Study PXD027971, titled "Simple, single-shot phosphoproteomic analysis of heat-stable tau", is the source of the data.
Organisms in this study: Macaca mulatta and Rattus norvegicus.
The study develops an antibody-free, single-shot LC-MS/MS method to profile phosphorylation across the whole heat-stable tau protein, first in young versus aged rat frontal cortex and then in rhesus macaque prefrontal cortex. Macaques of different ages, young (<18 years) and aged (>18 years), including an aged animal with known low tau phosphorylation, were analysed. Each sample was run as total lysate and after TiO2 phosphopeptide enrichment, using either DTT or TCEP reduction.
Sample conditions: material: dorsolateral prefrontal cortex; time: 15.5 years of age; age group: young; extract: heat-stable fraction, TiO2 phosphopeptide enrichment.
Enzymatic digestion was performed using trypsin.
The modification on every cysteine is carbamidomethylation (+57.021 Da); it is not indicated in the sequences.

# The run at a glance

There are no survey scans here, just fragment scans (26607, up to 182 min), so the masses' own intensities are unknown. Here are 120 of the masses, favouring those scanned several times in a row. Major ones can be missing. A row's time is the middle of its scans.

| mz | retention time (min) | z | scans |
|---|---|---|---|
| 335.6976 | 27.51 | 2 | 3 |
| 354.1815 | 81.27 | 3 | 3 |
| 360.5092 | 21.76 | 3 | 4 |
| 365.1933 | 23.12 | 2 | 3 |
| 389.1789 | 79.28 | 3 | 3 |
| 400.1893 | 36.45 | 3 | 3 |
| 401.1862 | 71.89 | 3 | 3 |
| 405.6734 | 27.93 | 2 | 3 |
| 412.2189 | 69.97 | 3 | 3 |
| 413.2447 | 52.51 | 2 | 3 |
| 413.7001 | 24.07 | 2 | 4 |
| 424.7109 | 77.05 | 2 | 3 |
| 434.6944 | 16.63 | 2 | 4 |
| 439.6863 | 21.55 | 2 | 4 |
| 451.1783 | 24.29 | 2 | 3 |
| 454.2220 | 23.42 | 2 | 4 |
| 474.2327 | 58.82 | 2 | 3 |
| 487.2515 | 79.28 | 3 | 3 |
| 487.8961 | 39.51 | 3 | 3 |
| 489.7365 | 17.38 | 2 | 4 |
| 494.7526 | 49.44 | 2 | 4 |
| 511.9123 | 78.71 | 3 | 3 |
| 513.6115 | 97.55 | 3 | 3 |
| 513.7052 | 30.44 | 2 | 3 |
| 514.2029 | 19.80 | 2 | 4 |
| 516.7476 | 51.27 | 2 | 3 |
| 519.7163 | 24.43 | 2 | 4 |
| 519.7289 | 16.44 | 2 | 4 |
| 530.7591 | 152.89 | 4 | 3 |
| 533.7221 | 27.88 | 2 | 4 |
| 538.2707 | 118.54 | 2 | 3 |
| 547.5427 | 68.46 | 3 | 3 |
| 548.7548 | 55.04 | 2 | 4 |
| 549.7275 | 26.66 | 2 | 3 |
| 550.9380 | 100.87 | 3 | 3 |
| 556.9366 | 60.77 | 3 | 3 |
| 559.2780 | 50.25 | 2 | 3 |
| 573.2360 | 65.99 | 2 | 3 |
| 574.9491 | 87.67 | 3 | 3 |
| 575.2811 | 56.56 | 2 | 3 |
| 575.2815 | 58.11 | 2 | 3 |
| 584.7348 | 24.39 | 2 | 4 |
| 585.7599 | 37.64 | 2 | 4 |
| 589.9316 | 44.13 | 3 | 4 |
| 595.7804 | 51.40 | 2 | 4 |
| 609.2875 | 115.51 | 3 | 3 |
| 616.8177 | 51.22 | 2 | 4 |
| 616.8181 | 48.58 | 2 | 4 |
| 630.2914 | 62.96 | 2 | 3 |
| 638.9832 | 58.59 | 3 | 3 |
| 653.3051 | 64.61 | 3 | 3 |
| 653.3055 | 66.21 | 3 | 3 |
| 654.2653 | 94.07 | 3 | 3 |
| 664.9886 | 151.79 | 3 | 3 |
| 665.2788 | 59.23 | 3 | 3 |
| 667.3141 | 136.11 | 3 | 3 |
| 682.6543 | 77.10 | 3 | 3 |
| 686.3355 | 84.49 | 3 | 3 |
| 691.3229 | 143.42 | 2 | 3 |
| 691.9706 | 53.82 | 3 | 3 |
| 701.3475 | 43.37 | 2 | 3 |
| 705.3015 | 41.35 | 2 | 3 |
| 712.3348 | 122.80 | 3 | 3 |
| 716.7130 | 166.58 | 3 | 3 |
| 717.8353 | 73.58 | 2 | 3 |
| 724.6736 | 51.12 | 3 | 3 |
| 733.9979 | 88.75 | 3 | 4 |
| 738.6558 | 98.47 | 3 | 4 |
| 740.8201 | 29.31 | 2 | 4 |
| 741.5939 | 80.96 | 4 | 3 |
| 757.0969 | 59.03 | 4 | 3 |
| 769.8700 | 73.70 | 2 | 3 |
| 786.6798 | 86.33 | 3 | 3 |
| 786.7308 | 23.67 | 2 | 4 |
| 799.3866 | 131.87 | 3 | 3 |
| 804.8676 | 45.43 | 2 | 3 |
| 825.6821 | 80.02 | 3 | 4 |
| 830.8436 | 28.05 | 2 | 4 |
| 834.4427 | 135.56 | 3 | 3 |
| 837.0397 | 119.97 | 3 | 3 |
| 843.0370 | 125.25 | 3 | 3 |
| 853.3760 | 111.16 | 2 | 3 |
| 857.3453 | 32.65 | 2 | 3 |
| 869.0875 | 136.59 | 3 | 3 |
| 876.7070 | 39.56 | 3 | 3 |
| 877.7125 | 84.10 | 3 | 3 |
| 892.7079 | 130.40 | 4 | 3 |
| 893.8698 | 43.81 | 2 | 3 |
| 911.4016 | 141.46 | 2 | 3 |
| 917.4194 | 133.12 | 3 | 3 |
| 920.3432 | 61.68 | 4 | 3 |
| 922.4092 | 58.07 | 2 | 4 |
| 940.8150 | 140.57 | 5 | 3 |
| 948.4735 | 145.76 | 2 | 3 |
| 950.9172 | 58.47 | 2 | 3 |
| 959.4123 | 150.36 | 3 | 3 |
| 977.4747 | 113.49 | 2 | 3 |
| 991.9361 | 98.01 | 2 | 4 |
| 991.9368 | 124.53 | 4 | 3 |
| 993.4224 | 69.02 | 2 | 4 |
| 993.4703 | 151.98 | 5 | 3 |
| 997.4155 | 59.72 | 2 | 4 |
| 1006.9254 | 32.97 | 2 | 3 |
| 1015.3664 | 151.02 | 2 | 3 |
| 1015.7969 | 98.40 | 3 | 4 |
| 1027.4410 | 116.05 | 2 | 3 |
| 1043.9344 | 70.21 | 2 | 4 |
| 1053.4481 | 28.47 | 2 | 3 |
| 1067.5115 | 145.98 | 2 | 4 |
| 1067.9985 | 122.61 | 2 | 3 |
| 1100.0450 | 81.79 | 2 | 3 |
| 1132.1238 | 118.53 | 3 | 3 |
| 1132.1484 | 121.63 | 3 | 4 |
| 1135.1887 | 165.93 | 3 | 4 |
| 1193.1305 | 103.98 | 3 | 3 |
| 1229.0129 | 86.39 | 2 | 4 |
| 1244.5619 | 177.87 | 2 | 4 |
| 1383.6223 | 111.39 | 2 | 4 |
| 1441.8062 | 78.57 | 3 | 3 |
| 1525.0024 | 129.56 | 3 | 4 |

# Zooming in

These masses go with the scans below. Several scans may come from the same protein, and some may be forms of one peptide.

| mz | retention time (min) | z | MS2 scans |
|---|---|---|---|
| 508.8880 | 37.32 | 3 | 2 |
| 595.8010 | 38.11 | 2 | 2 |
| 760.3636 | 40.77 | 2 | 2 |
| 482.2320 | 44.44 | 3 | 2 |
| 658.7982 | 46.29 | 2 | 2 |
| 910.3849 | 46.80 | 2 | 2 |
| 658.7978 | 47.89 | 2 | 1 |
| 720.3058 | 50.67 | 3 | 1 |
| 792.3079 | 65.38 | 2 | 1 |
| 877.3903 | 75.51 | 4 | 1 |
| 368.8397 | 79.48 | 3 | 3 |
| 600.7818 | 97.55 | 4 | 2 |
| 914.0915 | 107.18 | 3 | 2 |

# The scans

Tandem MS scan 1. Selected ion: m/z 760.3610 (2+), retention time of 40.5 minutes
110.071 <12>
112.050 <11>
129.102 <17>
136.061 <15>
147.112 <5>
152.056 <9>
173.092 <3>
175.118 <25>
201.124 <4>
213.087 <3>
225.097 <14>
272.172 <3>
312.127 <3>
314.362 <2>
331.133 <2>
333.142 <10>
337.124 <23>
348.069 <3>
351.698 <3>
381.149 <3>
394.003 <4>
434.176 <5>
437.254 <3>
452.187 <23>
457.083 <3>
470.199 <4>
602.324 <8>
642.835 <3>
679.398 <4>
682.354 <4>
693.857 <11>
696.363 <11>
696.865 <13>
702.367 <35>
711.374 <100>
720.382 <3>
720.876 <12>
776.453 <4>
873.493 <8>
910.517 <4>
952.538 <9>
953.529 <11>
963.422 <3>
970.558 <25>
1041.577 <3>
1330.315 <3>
Ions assigned: 175.118 is y1+ +R, 679.398 is y6+, 776.453 is y7+ +P, 873.493 is y8+ +P, 437.254 is y8++, 970.558 is y9+ +P, 1041.577 is y10+ +A, 225.097 is b2+ +HS, 312.127 is b3+ +S, 953.529 is y9-NH3+, 642.835 is y13-H3PO4++, 381.149 is b4-H3PO4+, 452.187 is b5-H3PO4+, 711.374 is prec-H3PO4++, 110.071 is immonium H
Sequences that fit:
- HSSS(+79.97)APPPPPPGRR (confidence 90%)
- HSS(+79.97)SAPPPPPPGRR (confidence 5%)

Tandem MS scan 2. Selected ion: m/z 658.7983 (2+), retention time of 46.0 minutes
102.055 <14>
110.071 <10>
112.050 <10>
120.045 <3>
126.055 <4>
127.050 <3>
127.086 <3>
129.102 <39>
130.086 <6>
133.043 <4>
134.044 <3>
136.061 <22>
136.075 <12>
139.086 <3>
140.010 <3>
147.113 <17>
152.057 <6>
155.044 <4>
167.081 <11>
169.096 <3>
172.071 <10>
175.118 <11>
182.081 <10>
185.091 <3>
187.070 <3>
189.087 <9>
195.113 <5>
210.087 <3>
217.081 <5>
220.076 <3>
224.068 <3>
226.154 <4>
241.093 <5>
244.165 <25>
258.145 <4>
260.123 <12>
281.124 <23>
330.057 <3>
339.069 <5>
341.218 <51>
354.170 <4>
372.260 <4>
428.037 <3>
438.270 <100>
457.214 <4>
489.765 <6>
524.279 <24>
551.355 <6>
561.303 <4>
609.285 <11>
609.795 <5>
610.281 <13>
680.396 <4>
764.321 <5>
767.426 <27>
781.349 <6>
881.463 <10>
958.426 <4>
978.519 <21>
Ions assigned: 147.113 is y1+ +K, 244.165 is y2+ +P, 341.218 is y3+ +P, 438.270 is y4+ +P, 551.355 is y5+ +L, 680.396 is y6+ +E, 767.426 is y7+ +S, 881.463 is y8+ +N, 978.519 is y9+ +P, 489.765 is y9++, 172.071 is b2+ +GN, 339.069 is b3+ +S(+79.97), 129.102 is y1-H2O+, 130.086 is y1-NH3+, 226.154 is y2-H2O+, 524.279 is y10-H3PO4++, 155.044 is b2-NH3+, 241.093 is b3-H3PO4+, 781.349 is b8-H3PO4+, 189.087 is int. SE-CO, 195.113 is int. PP, 217.081 is int. SE, 102.055 is immonium E
Sequences that fit:
- GNS(+79.97)PNSELPPPK (confidence 99%)

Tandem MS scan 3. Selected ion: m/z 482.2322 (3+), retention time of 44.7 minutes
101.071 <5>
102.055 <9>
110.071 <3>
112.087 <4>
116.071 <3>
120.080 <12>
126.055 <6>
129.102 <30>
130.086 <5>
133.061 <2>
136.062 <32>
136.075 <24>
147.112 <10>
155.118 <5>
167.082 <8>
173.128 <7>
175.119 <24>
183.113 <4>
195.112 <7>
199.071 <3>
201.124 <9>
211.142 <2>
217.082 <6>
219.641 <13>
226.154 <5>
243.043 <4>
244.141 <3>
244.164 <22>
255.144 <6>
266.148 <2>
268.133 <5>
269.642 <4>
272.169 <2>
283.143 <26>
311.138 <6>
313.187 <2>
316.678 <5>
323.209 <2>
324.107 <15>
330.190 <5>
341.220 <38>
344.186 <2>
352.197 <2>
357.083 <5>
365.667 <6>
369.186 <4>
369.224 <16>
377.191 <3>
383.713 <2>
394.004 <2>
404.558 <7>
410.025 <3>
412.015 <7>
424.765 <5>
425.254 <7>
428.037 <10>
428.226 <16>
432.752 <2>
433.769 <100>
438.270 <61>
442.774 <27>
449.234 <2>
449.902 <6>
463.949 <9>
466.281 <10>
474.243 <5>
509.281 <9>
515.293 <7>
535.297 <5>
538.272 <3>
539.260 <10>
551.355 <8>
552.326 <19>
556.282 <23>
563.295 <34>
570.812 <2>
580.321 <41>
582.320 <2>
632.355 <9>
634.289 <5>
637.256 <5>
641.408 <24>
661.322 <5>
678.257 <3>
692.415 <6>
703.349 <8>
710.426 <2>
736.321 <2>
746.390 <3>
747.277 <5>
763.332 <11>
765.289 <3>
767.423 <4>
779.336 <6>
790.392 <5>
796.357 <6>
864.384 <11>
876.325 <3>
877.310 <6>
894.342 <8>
Compared with scan 2, the neutral mass is about 128.09 Da heavier. Shared peaks include that scan's y1+, y2+, y3+, y4+, y5+ and y7+.
Ions assigned: 147.112 is y1+ +K, 244.164 is y2+ +P, 341.220 is y3+ +P, 438.270 is y4+ +P, 219.641 is y4++, 551.355 is y5+ +L, 767.423 is y7+ +SE, 678.257 is b6+, 765.289 is b7+ +S, 894.342 is b8+ +E, 129.102 is y1-H2O+, 130.086 is y1-NH3+, 226.154 is y2-H2O+, 323.209 is y3-H2O+, 283.143 is b3-NH3+, 369.186 is b4-H3PO4+, 747.277 is b7-H2O+, 796.357 is b8-H3PO4+, 876.325 is b8-H2O+, 877.310 is b8-NH3+, 272.169 is a3+, 102.055 is immonium E
Sequences that fit:
- KGNS(+79.97)PNSELPPPK (confidence 99%)

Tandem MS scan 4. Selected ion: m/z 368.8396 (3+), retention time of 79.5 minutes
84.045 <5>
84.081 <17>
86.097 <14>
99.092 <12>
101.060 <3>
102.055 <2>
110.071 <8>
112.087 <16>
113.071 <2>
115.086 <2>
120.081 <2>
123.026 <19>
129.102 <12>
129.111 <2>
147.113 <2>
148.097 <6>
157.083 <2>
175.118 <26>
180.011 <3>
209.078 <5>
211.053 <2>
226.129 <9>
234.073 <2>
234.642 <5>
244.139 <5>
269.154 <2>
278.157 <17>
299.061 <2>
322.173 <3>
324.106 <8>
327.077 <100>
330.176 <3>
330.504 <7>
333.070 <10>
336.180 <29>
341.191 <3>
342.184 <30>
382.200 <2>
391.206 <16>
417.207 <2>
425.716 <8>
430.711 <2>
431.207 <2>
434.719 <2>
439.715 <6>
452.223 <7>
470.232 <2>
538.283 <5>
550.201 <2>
Ions assigned: 175.118 is y1+ +R, 234.642 is y3++ +HR, 278.157 is y4++ +S, 391.206 is y6++ +PE, 324.106 is b2+ +RS(+79.97), 550.201 is b4+ +PE, 538.283 is y4-NH3+, 269.154 is y4-H2O++, 382.200 is y6-H2O++, 425.716 is y7-H3PO4++, 226.129 is b2-H3PO4+, 452.223 is b4-H3PO4+, 129.111 is a1+, 336.180 is prec-H3PO4+++, 84.045 is immonium E-H2O, 102.055 is immonium E, 110.071 is immonium H, 112.087 is immonium R-NH3
Sequences that fit:
- RS(+79.97)PESHRR (confidence 85%)

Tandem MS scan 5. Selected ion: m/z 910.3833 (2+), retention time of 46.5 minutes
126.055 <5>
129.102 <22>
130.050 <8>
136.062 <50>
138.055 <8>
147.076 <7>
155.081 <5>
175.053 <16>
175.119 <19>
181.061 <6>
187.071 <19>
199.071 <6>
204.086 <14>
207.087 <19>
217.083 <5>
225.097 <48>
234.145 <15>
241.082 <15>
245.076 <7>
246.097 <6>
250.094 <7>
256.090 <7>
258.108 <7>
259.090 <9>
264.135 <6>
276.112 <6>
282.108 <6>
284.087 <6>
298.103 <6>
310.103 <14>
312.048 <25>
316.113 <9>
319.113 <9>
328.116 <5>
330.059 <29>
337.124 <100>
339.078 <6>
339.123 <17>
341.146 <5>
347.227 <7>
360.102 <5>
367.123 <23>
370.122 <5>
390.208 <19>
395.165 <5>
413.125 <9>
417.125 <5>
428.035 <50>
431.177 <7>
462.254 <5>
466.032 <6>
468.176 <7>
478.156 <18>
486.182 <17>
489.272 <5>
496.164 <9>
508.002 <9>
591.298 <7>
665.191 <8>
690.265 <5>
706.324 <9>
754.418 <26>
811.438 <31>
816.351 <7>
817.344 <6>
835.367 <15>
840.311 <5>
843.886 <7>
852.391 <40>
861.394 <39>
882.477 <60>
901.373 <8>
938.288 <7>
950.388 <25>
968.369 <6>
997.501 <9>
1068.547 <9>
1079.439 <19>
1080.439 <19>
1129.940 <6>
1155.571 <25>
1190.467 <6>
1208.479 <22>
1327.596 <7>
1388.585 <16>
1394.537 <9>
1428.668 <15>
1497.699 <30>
Ions assigned: 175.119 is y1+ +R, 390.208 is y4+ +GSA, 489.272 is y5+ +V, 754.418 is y8+ +PPA, 811.438 is y9+ +G, 882.477 is y10+ +A, 997.501 is y11+ +D, 1068.547 is y12+ +A, 1155.571 is y13+ +S, 1428.668 is y16+ +TGD, 225.097 is b2+ +HS, 665.191 is b6+, 938.288 is b9+ +SAD, 706.324 is y16-NH3++, 1497.699 is y17-H3PO4+, 207.087 is b2-H2O+, 395.165 is b4-H3PO4+, 840.311 is b9-H3PO4+, 496.164 is b10-H2O++, 968.369 is b11-H3PO4+, 861.394 is prec-H3PO4++, 901.373 is prec-H2O++, 258.108 is int. ADA, 341.146 is int. DAGP
Sequences that fit:
- HSS(+79.97)TGDSADAGPPAVGSAR (confidence 85%)
- HSST(+79.97)GDSADAGPPAVGSAR (confidence 10%)

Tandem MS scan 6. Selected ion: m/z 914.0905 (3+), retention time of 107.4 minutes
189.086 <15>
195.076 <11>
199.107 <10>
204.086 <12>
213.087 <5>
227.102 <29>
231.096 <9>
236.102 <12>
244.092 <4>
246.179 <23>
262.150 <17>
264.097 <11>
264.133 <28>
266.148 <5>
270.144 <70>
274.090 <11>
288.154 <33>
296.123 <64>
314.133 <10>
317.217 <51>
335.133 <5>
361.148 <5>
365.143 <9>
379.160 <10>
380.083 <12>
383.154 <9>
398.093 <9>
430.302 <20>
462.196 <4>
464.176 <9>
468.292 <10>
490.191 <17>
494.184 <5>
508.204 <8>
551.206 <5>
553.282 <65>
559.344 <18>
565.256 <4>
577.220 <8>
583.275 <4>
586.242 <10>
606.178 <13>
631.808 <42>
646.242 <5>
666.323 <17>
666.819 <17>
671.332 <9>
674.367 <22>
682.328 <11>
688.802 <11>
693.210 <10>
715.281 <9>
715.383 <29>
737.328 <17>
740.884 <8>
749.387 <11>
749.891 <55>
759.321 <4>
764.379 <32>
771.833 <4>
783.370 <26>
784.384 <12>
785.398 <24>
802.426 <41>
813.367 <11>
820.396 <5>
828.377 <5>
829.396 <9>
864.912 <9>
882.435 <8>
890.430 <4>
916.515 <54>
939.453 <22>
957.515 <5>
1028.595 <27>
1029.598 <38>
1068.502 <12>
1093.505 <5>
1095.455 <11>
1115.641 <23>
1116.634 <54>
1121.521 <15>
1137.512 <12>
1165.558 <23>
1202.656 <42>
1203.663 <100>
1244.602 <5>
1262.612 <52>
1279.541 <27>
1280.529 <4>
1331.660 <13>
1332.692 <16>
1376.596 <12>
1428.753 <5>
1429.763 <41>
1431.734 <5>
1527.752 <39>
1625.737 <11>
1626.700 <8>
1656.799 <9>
Ions assigned: 262.150 is y2+ +SR, 553.282 is y5+ +PGH, 682.328 is y6+ +E, 783.370 is y7+ +T, 882.435 is y8+ +V, 939.453 is y9+ +G, 1068.502 is y10+ +E, 1165.558 is y11+ +P, 583.275 is y11++, 1262.612 is y12+ +P, 631.808 is y12++, 1625.737 is y15+ +PVS(+79.97), 813.367 is y15++, 189.086 is b2+ +TS, 288.154 is b3+ +V, 1244.602 is y12-H2O+, 666.323 is y13-H3PO4++, 1527.752 is y15-H3PO4+, 764.379 is y15-H3PO4++, 1656.799 is y16-H3PO4+, 1121.521 is y23-H3PO4++, 270.144 is b3-H2O+, 244.092 is int. GGE, 666.819 is y13-H3PO4++ isotope
Sequences that fit:
- TSVLGGGEDGIEPVS(+79.97)PPEGVTEPGHSR (confidence 99%)

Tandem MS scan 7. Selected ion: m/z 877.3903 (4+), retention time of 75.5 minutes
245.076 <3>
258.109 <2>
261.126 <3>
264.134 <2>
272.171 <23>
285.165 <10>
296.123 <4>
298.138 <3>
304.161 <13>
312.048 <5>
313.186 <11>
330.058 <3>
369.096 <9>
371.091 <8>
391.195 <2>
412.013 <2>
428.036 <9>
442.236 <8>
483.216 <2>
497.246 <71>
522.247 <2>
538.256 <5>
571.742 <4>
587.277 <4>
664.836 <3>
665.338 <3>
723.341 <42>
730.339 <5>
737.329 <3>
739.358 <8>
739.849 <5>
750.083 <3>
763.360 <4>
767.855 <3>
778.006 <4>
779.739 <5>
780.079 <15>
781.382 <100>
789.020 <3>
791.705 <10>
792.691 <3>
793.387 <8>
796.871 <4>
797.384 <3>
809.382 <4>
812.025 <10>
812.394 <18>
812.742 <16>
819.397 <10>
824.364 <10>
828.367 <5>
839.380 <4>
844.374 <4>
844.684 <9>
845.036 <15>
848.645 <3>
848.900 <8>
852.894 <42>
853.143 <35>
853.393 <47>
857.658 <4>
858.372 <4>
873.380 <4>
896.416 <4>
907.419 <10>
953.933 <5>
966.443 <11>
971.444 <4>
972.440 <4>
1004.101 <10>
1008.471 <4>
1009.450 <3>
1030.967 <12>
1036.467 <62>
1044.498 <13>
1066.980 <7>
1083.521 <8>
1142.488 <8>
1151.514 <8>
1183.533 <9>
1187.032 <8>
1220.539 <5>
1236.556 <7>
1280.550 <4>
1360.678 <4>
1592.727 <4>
Ions assigned: 304.161 is y2+ +ER, 587.277 is y5+ +GPE, 781.382 is y7+ +PP, 391.195 is y7++, 1142.488 is y10+ +PPS(+79.97), 571.742 is y10++, 858.372 is y15++, 824.364 is y22+++, 1004.101 is y27+++, 285.165 is b3+ +AGR, 497.246 is b5+ +PD, 723.341 is b7+ +PE, 907.419 is b9+ +PS, 1036.467 is b10+ +E, 1220.539 is b12+ +PS, 739.358 is b14++ +KE, 767.855 is b15++ +G, 896.416 is b17++ +QE, 789.020 is b22+++, 763.360 is y7-H2O+, 1044.498 is y10-H3PO4+, 664.836 is y12-H3PO4++, 809.382 is y15-H3PO4++, 966.443 is y18-H3PO4++, 1030.967 is y19-H3PO4++, 730.339 is b14-H2O++, 1008.471 is a10+, 852.894 is prec-H3PO4++++, 258.109 is int. QE, 313.186 is int. PSK, 665.338 is y12-H3PO4++ isotope, 853.143 is prec-H3PO4++++ isotope, 853.393 is prec-H3PO4++++ 2nd isotope
Sequences that fit:
- AGRPDPEPSEPSKEGQESSDRQPPS(+79.97)PPGPEER (confidence 90%)

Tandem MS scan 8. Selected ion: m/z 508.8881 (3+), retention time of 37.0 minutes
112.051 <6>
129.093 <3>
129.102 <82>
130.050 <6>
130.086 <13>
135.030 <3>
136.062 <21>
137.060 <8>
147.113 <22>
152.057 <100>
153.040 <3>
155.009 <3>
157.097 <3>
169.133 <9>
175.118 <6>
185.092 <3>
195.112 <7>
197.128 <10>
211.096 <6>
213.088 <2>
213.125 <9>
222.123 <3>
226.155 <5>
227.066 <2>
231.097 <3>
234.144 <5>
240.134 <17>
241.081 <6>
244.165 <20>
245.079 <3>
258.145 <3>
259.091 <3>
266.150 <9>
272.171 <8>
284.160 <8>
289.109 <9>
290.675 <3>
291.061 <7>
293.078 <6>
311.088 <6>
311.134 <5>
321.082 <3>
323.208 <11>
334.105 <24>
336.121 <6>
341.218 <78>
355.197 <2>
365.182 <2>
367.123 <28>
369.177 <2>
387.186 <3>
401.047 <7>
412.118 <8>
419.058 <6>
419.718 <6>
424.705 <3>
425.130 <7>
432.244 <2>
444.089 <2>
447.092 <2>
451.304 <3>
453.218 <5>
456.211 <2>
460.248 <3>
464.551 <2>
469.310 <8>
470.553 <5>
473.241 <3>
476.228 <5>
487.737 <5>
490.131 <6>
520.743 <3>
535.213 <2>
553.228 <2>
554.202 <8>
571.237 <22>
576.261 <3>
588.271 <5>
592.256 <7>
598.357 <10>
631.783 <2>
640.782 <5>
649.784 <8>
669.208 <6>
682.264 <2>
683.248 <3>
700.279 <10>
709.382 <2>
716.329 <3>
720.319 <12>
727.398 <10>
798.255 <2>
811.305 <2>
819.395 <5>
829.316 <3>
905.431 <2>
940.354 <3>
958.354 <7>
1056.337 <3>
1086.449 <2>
Ions assigned: 147.113 is y1+ +K, 244.165 is y2+ +P, 341.218 is y3+ +P, 469.310 is y4+ +K, 598.357 is y5+ +E, 727.398 is y6+ +E, 258.145 is b2+ +KE, 387.186 is b3+ +E, 669.208 is b5+ +S(+79.97)D, 798.255 is b6+ +E, 1056.337 is b8+ +EE, 129.102 is y1-H2O+, 130.086 is y1-NH3+, 226.155 is y2-H2O+, 323.208 is y3-H2O+, 451.304 is y4-H2O+, 290.675 is y5-H2O++, 709.382 is y6-H2O+, 355.197 is y6-H2O++, 419.718 is y7-H2O++, 520.743 is y9-H3PO4++, 649.784 is y11-H3PO4++, 240.134 is b2-H2O+, 369.177 is b3-H2O+, 185.092 is b3-H2O++, 456.211 is b4-H3PO4+, 571.237 is b5-H3PO4+, 700.279 is b6-H3PO4+, 829.316 is b7-H3PO4+, 958.354 is b8-H3PO4+, 1086.449 is b9-H3PO4+, 592.256 is b10-H3PO4++, 640.782 is b11-H3PO4++, 476.228 is prec-H3PO4+++
Sequences that fit:
- KEES(+79.97)DEEEKPPK (confidence 99%)

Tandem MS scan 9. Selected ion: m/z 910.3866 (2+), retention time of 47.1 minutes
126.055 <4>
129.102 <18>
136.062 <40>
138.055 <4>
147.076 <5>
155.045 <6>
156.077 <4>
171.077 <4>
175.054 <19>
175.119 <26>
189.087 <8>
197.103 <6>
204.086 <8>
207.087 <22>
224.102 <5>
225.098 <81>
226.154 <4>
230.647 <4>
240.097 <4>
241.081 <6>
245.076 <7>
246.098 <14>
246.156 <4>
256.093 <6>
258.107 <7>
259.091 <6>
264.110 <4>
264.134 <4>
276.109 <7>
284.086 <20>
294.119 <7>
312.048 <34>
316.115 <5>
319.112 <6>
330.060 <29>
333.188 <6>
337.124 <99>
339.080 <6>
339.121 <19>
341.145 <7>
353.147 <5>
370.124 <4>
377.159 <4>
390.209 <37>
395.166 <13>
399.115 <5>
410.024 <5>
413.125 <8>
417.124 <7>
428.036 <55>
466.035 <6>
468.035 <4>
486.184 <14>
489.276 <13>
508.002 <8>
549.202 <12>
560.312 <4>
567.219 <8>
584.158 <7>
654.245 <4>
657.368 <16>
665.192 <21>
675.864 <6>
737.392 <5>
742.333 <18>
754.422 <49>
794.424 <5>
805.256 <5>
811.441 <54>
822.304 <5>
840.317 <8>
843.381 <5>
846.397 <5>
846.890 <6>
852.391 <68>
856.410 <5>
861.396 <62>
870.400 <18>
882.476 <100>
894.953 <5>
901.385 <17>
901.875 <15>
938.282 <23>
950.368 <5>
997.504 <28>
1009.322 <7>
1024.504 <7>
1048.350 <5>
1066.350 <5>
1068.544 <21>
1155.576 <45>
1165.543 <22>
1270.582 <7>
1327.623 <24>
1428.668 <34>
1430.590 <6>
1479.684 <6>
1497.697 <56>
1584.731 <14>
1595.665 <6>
Same precursor as scan 5. The peaks in common include that scan's y5+, y8+, y9+, y10+, y11+, y12+, y13+ and y16+.
Ions assigned: 175.119 is y1+ +R, 246.156 is y2+ +A, 333.188 is y3+ +S, 390.209 is y4+ +G, 489.276 is y5+ +V, 560.312 is y6+ +A, 657.368 is y7+ +P, 754.422 is y8+ +P, 811.441 is y9+ +G, 882.476 is y10+ +A, 997.504 is y11+ +D, 1068.544 is y12+ +A, 1155.576 is y13+ +S, 1327.623 is y15+ +GD, 1428.668 is y16+ +T, 1595.665 is y17+ +S(+79.97), 225.098 is b2+ +HS, 665.192 is b6+, 938.282 is b9+ +SAD, 1009.322 is b10+ +A, 1066.350 is b11+ +G, 737.392 is y8-NH3+, 1497.697 is y17-H3PO4+, 1584.731 is y18-H3PO4+, 207.087 is b2-H2O+, 294.119 is b3-H3PO4+, 395.166 is b4-H3PO4+, 567.219 is b6-H3PO4+, 654.245 is b7-H3PO4+, 805.256 is b8-H2O+, 840.317 is b9-H3PO4+, 197.103 is a2+, 861.396 is prec-H3PO4++, 901.385 is prec-H2O++, 901.875 is prec-NH3++, 258.107 is int. ADA, 341.145 is int. DAGP
Sequences that fit:
- HSS(+79.97)TGDSADAGPPAVGSAR (confidence 90%)
- HSST(+79.97)GDSADAGPPAVGSAR (confidence 5%)

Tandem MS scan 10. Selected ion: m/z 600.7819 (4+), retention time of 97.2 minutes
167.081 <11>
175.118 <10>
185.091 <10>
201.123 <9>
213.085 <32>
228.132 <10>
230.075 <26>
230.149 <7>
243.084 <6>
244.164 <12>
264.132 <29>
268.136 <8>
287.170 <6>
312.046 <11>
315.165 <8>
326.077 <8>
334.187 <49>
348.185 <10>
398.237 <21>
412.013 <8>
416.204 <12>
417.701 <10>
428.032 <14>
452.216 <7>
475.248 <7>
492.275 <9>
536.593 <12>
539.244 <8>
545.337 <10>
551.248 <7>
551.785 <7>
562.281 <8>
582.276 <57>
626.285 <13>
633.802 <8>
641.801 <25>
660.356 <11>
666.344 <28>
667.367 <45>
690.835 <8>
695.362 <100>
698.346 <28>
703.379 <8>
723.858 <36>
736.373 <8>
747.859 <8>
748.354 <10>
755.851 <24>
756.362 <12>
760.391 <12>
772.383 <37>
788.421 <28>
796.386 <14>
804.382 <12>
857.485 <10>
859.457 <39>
Ions assigned: 452.216 is y4+, 539.244 is y5+ +S, 626.285 is y6+ +S, 641.801 is y12++, 698.346 is y13++ +L, 755.851 is y14++ +D, 804.382 is y15++ +P, 536.593 is y15+++, 416.204 is b3+ +MQR, 230.149 is y2-CH4SO+, 287.170 is y3-CH4SO+, 475.248 is y5-CH4SO+, 562.281 is y6-CH4SO+, 666.344 is y13-CH4SO++, 723.858 is y14-CH4SO++, 772.383 is y15-CH4SO++, 243.084 is b2-NH3+, 582.276 is b5-H3PO4+, 695.362 is b6-H3PO4+, 348.185 is b6-H3PO4++, 551.248 is b9-NH3++
Sequences that fit:
- MQRPS(+79.97)LPDLSRPNTTSSTGM(+15.99)K (confidence 99%)

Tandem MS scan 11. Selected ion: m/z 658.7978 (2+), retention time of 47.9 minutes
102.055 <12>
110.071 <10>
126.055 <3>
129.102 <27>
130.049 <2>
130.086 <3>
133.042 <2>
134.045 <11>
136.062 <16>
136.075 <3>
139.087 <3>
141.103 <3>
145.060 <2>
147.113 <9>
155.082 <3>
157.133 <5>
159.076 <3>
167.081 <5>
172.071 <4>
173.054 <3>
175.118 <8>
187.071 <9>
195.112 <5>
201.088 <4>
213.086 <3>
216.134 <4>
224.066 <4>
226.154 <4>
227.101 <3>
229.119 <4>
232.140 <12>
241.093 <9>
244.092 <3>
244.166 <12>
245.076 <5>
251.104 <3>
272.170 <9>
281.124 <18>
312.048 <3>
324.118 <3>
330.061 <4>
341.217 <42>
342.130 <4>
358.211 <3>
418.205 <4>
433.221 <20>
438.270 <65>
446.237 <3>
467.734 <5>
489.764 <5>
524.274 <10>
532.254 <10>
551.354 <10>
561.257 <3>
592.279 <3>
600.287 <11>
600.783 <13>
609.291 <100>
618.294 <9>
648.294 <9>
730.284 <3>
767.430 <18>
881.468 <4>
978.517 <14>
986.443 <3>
Same precursor as scan 2, but 2 min later. The peaks in common include scan 2's y2+, y3+, y4+, y5+, y7+, y8+, y9+ and y9++.
Ions assigned: 147.113 is y1+ +K, 244.166 is y2+ +P, 341.217 is y3+ +P, 438.270 is y4+ +P, 551.354 is y5+ +L, 767.430 is y7+ +SE, 881.468 is y8+ +N, 978.517 is y9+ +P, 489.764 is y9++, 172.071 is b2+ +GN, 129.102 is y1-H2O+, 130.086 is y1-NH3+, 226.154 is y2-H2O+, 524.274 is y10-H3PO4++, 241.093 is b3-H3PO4+, 102.055 is immonium E
Sequences that fit:
- GNS(+79.97)PNSELPPPK (confidence 99%)

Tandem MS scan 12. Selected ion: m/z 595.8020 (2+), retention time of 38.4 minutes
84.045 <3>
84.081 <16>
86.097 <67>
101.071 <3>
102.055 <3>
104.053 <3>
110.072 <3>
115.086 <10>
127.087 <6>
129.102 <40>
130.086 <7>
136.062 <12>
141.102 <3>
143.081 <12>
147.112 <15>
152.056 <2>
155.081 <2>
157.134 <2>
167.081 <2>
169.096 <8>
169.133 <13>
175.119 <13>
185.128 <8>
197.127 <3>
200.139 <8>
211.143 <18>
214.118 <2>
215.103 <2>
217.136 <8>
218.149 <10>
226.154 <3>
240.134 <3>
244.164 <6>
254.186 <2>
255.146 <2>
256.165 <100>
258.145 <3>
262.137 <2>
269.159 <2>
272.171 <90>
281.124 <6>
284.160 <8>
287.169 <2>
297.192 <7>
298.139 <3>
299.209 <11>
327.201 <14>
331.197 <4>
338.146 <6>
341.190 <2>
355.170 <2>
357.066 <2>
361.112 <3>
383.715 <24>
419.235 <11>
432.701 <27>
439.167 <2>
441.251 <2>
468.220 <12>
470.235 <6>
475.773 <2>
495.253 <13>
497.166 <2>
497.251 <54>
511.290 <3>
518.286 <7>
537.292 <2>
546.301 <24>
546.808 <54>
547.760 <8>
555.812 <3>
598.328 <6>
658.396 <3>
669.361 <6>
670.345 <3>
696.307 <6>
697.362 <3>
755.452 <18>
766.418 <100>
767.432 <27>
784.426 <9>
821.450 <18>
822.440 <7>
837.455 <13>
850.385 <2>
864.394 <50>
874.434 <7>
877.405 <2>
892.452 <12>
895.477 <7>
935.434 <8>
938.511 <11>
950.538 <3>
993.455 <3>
Ions assigned: 175.119 is y1+ +R, 272.171 is y2+ +P, 439.167 is y3+ +S(+79.97), 696.307 is y5+ +KE, 864.394 is y7+ +PA, 432.701 is y7++, 935.434 is y8+ +A, 468.220 is y8++, 143.081 is b2+ +AA, 256.165 is b3+ +L, 327.201 is b4+ +A, 255.146 is y2-NH3+, 341.190 is y3-H3PO4+, 470.235 is y4-H3PO4+, 598.328 is y5-H3PO4+, 669.361 is y6-H3PO4+, 766.418 is y7-H3PO4+, 383.715 is y7-H3PO4++, 837.455 is y8-H3PO4+, 419.235 is y8-H3PO4++, 950.538 is y9-H3PO4+, 475.773 is y9-H3PO4++, 511.290 is y10-H3PO4++, 821.450 is b9-H3PO4+, 115.086 is a2+, 299.209 is a4+, 546.808 is prec-H3PO4++, 141.102 is int. AP-CO, 157.134 is int. AL-CO, 169.096 is int. AP, 185.128 is int. AL, 200.139 is int. AK, 240.134 is int. APA, 258.145 is int. KE, 297.192 is int. PAK, 84.045 is immonium E-H2O, 84.081 is immonium K-NH3, 86.097 is immonium L/I, 102.055 is immonium E
Sequences that fit:
- AALAPAKES(+79.97)PR (confidence 99%)

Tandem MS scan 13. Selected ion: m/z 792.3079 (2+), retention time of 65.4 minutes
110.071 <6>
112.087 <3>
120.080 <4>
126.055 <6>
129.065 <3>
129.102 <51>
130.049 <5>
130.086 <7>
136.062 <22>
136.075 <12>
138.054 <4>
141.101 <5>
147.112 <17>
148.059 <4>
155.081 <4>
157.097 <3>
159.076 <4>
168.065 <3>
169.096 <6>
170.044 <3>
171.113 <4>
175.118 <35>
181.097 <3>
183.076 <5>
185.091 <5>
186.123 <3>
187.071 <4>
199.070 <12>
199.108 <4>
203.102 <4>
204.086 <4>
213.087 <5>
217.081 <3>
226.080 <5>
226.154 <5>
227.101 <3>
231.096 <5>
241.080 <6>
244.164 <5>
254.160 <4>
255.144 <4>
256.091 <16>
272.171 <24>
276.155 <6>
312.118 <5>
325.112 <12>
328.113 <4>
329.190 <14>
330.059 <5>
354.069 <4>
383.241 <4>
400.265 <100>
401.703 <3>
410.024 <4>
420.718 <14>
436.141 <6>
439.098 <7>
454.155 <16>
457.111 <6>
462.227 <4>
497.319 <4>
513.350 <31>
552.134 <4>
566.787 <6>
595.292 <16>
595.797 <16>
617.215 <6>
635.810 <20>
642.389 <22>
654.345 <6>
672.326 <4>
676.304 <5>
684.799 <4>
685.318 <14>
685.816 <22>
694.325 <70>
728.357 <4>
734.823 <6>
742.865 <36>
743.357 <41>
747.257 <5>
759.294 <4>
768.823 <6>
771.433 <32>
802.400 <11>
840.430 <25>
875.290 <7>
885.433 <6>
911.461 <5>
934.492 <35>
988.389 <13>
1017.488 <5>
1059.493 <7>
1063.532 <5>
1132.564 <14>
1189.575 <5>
Ions assigned: 175.118 is y1+ +R, 400.265 is y3+ +PK, 513.350 is y4+ +I, 642.389 is y5+ +E, 771.433 is y6+ +E, 934.492 is y7+ +Y, 1063.532 is y8+ +E, 354.069 is b3+ +S(+79.97)EG, 383.241 is y3-NH3+, 1132.564 is y9-H3PO4+, 566.787 is y9-H3PO4++, 1189.575 is y10-H3PO4+, 595.292 is y10-H3PO4++, 199.070 is b2-H3PO4+, 256.091 is b3-H3PO4+, 552.134 is b5-H3PO4+, 112.087 is immonium R-NH3, 136.075 is immonium Y, 595.797 is y10-H3PO4++ isotope
Sequences that fit:
- S(+79.97)EGS(+79.97)EYEEIPKR (confidence 50%)
- S(+79.97)EGS(+79.97)EYEELPKR (confidence 50%)

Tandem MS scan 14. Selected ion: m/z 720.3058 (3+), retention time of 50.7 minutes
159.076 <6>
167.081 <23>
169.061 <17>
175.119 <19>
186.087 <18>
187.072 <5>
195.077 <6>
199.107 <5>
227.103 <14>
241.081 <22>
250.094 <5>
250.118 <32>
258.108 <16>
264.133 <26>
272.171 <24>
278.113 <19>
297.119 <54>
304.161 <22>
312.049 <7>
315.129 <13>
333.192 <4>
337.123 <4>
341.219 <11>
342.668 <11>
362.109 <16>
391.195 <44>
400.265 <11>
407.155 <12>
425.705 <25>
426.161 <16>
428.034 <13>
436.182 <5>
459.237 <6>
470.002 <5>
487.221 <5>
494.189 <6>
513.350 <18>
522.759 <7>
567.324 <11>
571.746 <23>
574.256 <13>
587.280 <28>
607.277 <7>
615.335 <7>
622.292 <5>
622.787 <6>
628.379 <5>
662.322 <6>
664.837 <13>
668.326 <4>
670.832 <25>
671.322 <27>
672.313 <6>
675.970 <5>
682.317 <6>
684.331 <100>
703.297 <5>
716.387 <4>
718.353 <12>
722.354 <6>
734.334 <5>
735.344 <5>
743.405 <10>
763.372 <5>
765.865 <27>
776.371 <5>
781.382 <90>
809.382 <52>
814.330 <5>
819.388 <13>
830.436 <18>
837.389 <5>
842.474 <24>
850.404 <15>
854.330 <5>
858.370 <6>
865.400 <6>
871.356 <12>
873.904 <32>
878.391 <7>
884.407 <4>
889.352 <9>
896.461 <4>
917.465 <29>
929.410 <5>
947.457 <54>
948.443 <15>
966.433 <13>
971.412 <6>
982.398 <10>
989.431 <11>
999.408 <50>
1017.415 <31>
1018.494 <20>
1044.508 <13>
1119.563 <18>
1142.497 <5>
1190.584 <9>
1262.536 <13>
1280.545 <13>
Relative to scan 7, the neutral mass is about 1347.64 Da lighter. Shared peaks include that scan's y2+, y5+, y7+, y7++, y10+, y10++ and y15++.
Ions assigned: 175.119 is y1+ +R, 304.161 is y2+ +E, 587.280 is y5+ +GPE, 684.331 is y6+ +P, 342.668 is y6++, 781.382 is y7+ +P, 391.195 is y7++, 1142.497 is y10+ +PPS(+79.97), 571.746 is y10++, 858.370 is y15++, 187.072 is b2+ +EG, 315.129 is b3+ +Q, 889.352 is b8+, 1017.415 is b9+ +Q, 763.372 is y7-H2O+, 850.404 is y8-H3PO4+, 425.705 is y8-H3PO4++, 947.457 is y9-H3PO4+, 1044.508 is y10-H3PO4+, 522.759 is y10-H3PO4++, 664.837 is y12-H3PO4++, 722.354 is y13-H3PO4++, 765.865 is y14-H3PO4++, 809.382 is y15-H3PO4++, 873.904 is y16-H3PO4++, 966.433 is y18-H3PO4++, 169.061 is b2-H2O+, 297.119 is b3-H2O+, 426.161 is b4-H2O+, 871.356 is b8-H2O+, 436.182 is b8-H2O++, 999.408 is b9-H2O+, 1280.545 is b12-H3PO4+, 159.076 is a2+, 989.431 is a9+, 186.087 is int. GQ, 199.107 is int. PE-CO, 227.103 is int. PE, 258.108 is int. QE, 362.109 is int. PPS(+79.97)
Sequences that fit:
- EGQESSDRQPPS(+79.97)PPGPEER (confidence 99%)

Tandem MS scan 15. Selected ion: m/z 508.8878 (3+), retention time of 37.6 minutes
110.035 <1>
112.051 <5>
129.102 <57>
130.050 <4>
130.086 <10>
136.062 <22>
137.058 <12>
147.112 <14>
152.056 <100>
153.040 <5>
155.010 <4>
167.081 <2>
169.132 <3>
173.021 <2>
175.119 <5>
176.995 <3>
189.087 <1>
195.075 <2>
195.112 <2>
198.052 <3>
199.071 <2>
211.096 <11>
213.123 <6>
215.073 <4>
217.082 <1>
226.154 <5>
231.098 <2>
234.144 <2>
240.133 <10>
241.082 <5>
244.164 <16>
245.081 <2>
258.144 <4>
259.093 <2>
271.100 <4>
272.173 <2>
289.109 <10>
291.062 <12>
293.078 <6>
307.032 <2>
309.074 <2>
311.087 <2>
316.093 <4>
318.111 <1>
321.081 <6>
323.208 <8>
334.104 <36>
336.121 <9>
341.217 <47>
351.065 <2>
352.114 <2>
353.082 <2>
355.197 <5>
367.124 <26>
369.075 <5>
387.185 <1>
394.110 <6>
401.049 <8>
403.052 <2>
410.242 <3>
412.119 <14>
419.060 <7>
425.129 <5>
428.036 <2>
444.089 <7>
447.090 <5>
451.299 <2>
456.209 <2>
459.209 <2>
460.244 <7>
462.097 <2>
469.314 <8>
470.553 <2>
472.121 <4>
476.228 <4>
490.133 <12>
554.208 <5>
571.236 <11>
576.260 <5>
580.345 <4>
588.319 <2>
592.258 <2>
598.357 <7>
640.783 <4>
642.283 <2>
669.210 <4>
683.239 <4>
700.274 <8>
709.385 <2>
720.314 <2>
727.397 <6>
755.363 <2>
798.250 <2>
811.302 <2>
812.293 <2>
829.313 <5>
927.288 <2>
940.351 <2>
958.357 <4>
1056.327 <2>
The same precursor as scan 8. Recurring here: that scan's b6+, b8+, y1+, y2+, y3+, y4+, y5+ and y6+.
Ions assigned: 147.112 is y1+ +K, 244.164 is y2+ +P, 341.217 is y3+ +P, 469.314 is y4+ +K, 598.357 is y5+ +E, 727.397 is y6+ +E, 258.144 is b2+ +KE, 387.185 is b3+ +E, 669.210 is b5+ +S(+79.97)D, 798.250 is b6+ +E, 927.288 is b7+ +E, 1056.327 is b8+ +E, 129.102 is y1-H2O+, 130.086 is y1-NH3+, 226.154 is y2-H2O+, 323.208 is y3-H2O+, 451.299 is y4-H2O+, 580.345 is y5-H2O+, 709.385 is y6-H2O+, 355.197 is y6-H2O++, 240.133 is b2-H2O+, 456.209 is b4-H3PO4+, 571.236 is b5-H3PO4+, 700.274 is b6-H3PO4+, 829.313 is b7-H3PO4+, 958.357 is b8-H3PO4+, 592.258 is b10-H3PO4++, 640.783 is b11-H3PO4++, 476.228 is prec-H3PO4+++
Sequences that fit:
- KEES(+79.97)DEEEKPPK (confidence 99%)

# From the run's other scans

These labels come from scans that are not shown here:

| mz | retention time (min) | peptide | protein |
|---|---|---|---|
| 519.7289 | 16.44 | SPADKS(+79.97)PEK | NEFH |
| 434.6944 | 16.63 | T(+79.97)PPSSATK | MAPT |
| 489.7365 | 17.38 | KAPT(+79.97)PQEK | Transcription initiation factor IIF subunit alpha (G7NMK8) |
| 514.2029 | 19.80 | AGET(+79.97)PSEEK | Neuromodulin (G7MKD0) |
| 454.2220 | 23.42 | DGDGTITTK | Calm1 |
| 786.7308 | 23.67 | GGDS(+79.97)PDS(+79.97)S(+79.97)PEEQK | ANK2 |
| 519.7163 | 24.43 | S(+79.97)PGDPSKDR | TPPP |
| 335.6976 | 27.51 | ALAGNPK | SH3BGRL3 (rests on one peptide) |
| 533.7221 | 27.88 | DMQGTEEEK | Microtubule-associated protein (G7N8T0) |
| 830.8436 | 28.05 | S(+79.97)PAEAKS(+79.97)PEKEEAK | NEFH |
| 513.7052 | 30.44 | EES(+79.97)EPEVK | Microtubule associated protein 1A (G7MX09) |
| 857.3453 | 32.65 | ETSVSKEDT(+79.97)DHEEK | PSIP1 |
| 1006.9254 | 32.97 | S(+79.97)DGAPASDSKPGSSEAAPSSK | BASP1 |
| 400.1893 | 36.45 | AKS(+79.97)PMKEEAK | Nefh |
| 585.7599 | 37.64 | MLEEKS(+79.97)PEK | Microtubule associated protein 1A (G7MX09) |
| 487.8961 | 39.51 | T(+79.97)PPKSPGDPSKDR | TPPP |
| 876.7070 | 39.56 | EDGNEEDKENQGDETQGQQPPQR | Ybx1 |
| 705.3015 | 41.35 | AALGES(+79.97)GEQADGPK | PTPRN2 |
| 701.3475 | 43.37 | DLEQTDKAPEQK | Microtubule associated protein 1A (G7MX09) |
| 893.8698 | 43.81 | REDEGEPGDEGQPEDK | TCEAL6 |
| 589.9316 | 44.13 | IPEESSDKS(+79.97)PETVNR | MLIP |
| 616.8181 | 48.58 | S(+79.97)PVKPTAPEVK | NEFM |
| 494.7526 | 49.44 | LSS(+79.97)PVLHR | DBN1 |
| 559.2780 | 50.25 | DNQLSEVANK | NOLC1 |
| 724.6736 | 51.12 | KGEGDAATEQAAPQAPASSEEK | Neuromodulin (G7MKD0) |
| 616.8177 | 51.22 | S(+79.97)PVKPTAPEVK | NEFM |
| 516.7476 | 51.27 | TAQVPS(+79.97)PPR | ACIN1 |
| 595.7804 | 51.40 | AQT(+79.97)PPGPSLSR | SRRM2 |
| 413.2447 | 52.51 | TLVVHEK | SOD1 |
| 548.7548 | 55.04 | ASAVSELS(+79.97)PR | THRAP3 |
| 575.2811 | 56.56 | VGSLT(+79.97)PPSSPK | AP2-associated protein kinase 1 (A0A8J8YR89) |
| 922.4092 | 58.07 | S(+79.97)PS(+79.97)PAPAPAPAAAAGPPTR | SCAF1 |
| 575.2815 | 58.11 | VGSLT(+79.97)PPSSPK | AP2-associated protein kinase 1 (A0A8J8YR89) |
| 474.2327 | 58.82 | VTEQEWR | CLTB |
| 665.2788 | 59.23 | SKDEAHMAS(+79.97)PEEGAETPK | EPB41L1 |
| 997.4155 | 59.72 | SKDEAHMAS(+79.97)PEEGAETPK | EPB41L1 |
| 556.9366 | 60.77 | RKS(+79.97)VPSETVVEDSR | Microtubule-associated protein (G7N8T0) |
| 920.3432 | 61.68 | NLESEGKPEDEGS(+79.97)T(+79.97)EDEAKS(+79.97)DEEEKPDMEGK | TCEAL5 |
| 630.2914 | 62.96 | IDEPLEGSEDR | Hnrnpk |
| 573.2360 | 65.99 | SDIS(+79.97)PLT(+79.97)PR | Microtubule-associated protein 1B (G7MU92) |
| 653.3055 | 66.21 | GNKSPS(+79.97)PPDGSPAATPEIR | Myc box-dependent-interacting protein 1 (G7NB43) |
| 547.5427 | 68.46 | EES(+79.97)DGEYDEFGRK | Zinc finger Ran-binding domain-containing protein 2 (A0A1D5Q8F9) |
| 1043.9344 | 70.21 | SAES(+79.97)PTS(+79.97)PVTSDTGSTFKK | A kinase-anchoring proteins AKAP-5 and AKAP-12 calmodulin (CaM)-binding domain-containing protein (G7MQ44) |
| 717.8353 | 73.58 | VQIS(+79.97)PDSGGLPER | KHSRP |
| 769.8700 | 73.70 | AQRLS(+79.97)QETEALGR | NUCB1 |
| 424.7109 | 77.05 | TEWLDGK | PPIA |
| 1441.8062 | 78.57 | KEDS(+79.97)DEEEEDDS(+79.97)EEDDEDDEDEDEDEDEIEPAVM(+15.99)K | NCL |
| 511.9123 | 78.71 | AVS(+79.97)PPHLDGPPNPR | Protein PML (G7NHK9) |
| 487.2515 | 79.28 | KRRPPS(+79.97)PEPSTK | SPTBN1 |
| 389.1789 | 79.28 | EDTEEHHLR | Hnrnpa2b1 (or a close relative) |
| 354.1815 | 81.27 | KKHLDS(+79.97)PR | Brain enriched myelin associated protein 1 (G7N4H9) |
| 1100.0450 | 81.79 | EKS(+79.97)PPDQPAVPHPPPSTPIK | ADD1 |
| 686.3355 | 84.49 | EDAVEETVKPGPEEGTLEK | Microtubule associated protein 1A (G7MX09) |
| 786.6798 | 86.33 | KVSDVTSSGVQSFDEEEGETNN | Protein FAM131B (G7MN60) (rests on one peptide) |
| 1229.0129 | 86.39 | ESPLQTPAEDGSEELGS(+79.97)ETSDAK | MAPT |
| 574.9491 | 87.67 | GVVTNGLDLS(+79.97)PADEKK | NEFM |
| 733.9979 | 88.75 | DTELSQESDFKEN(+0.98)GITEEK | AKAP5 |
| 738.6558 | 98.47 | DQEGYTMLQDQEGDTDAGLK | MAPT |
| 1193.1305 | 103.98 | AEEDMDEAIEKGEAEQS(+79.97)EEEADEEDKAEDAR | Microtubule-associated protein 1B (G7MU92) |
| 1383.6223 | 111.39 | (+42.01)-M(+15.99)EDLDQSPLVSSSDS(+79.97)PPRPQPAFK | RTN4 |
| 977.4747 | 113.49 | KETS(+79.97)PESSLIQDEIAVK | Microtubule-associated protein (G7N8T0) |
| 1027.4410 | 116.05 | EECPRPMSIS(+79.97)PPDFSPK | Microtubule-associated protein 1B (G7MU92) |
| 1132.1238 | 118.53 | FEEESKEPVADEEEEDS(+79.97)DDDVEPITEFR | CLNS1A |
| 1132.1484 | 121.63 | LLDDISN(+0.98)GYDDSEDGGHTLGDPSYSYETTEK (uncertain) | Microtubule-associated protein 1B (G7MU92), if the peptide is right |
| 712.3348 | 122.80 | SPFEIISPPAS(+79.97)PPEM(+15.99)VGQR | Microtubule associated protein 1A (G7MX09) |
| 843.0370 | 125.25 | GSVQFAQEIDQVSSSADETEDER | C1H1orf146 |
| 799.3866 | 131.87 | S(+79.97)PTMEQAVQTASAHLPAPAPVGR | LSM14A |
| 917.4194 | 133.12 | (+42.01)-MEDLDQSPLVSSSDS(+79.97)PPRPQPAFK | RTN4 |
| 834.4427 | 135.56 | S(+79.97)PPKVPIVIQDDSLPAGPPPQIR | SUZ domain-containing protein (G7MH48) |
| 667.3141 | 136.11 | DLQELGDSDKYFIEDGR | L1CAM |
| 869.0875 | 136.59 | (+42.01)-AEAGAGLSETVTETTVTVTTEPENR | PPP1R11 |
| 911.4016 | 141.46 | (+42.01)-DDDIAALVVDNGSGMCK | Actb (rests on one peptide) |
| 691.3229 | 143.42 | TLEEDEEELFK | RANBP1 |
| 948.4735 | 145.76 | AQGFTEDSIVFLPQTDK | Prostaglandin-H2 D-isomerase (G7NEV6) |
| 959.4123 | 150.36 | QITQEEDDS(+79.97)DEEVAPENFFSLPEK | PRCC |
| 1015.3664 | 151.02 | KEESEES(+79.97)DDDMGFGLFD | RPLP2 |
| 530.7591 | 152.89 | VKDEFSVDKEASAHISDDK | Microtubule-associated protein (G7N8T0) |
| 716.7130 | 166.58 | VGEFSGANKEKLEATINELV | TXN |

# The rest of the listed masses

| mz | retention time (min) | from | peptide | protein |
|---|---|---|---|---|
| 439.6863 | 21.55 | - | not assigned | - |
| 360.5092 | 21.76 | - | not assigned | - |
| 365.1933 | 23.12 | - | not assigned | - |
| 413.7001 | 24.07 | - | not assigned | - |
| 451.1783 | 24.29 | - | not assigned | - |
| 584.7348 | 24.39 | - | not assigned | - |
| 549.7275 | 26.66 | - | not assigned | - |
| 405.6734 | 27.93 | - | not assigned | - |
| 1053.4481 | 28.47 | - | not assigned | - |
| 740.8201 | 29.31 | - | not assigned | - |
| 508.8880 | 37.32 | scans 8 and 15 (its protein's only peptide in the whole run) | KEES(+79.97)DEEEKPPK | Tankyrase 1-binding protein C-terminal domain-containing protein (G7N3G3) (rests on one peptide) |
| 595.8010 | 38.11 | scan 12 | AALAPAKES(+79.97)PR | TCOF1 |
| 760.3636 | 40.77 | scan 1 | HSSS(+79.97)APPPPPPGRR (site uncertain) | WIPF2 |
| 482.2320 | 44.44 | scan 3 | KGNS(+79.97)PNSELPPPK | PRRC2A |
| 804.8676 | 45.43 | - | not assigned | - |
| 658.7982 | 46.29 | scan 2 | GNS(+79.97)PNSELPPPK | PRRC2A |
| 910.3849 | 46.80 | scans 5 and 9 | HSS(+79.97)TGDSADAGPPAVGSAR (site uncertain) | CRACD |
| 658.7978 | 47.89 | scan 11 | GNS(+79.97)PNSELPPPK | PRRC2A |
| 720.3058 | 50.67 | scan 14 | EGQESSDRQPPS(+79.97)PPGPEER | CRACD |
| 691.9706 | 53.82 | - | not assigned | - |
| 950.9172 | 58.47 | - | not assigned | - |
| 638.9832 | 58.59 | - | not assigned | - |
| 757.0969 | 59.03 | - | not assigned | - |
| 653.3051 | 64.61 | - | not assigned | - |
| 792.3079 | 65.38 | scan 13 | S(+79.97)EGS(+79.97)EYEEIPKR (I or L uncertain) | PRRC2A |
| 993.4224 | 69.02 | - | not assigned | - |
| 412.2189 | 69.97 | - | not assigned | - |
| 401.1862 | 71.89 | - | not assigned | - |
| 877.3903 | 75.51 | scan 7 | AGRPDPEPSEPSKEGQESSDRQPPS(+79.97)PPGPEER | CRACD |
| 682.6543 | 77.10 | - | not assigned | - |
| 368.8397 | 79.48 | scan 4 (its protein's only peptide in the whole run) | RS(+79.97)PESHRR | GLCCI1 (rests on one peptide) |
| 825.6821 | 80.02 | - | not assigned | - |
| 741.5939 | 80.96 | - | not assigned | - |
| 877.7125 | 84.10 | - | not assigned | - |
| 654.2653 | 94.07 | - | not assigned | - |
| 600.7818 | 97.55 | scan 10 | MQRPS(+79.97)LPDLSRPNTTSSTGM(+15.99)K | WIPF2 |
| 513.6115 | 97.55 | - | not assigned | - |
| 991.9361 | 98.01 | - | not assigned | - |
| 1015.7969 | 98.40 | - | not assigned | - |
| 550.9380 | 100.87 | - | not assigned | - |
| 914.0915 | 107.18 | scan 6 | TSVLGGGEDGIEPVS(+79.97)PPEGVTEPGHSR | NCOR2 |
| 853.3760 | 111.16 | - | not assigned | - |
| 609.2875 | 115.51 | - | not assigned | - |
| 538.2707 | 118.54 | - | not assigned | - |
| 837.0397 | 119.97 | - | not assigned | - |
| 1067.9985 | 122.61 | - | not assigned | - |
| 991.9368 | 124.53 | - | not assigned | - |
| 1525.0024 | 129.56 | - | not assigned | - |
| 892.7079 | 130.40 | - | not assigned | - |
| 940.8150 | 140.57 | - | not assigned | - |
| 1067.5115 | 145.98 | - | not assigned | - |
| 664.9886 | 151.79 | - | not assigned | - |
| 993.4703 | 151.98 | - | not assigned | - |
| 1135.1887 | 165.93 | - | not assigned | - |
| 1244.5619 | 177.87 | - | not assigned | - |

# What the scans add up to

- Scans 1 and 10: 2 peptides of WAS/WASL-interacting protein family member 2 (WIPF2, G7NI88). These scans cover residues 151-185 of its 440 residues.
- Scans 2, 3, 11 and 13: 3 peptides of Protein PRRC2A (PRRC2A, Q5TM26). These scans cover residues 377-389 and 1092-1103 of its 2160 residues.
- Scans 5, 7, 9 and 14: 3 peptides of Capping protein inhibiting regulator of actin dynamics (CRACD, A0A1D5R6L4). These scans cover residues 879-897 and 1000-1031 of its 1240 residues.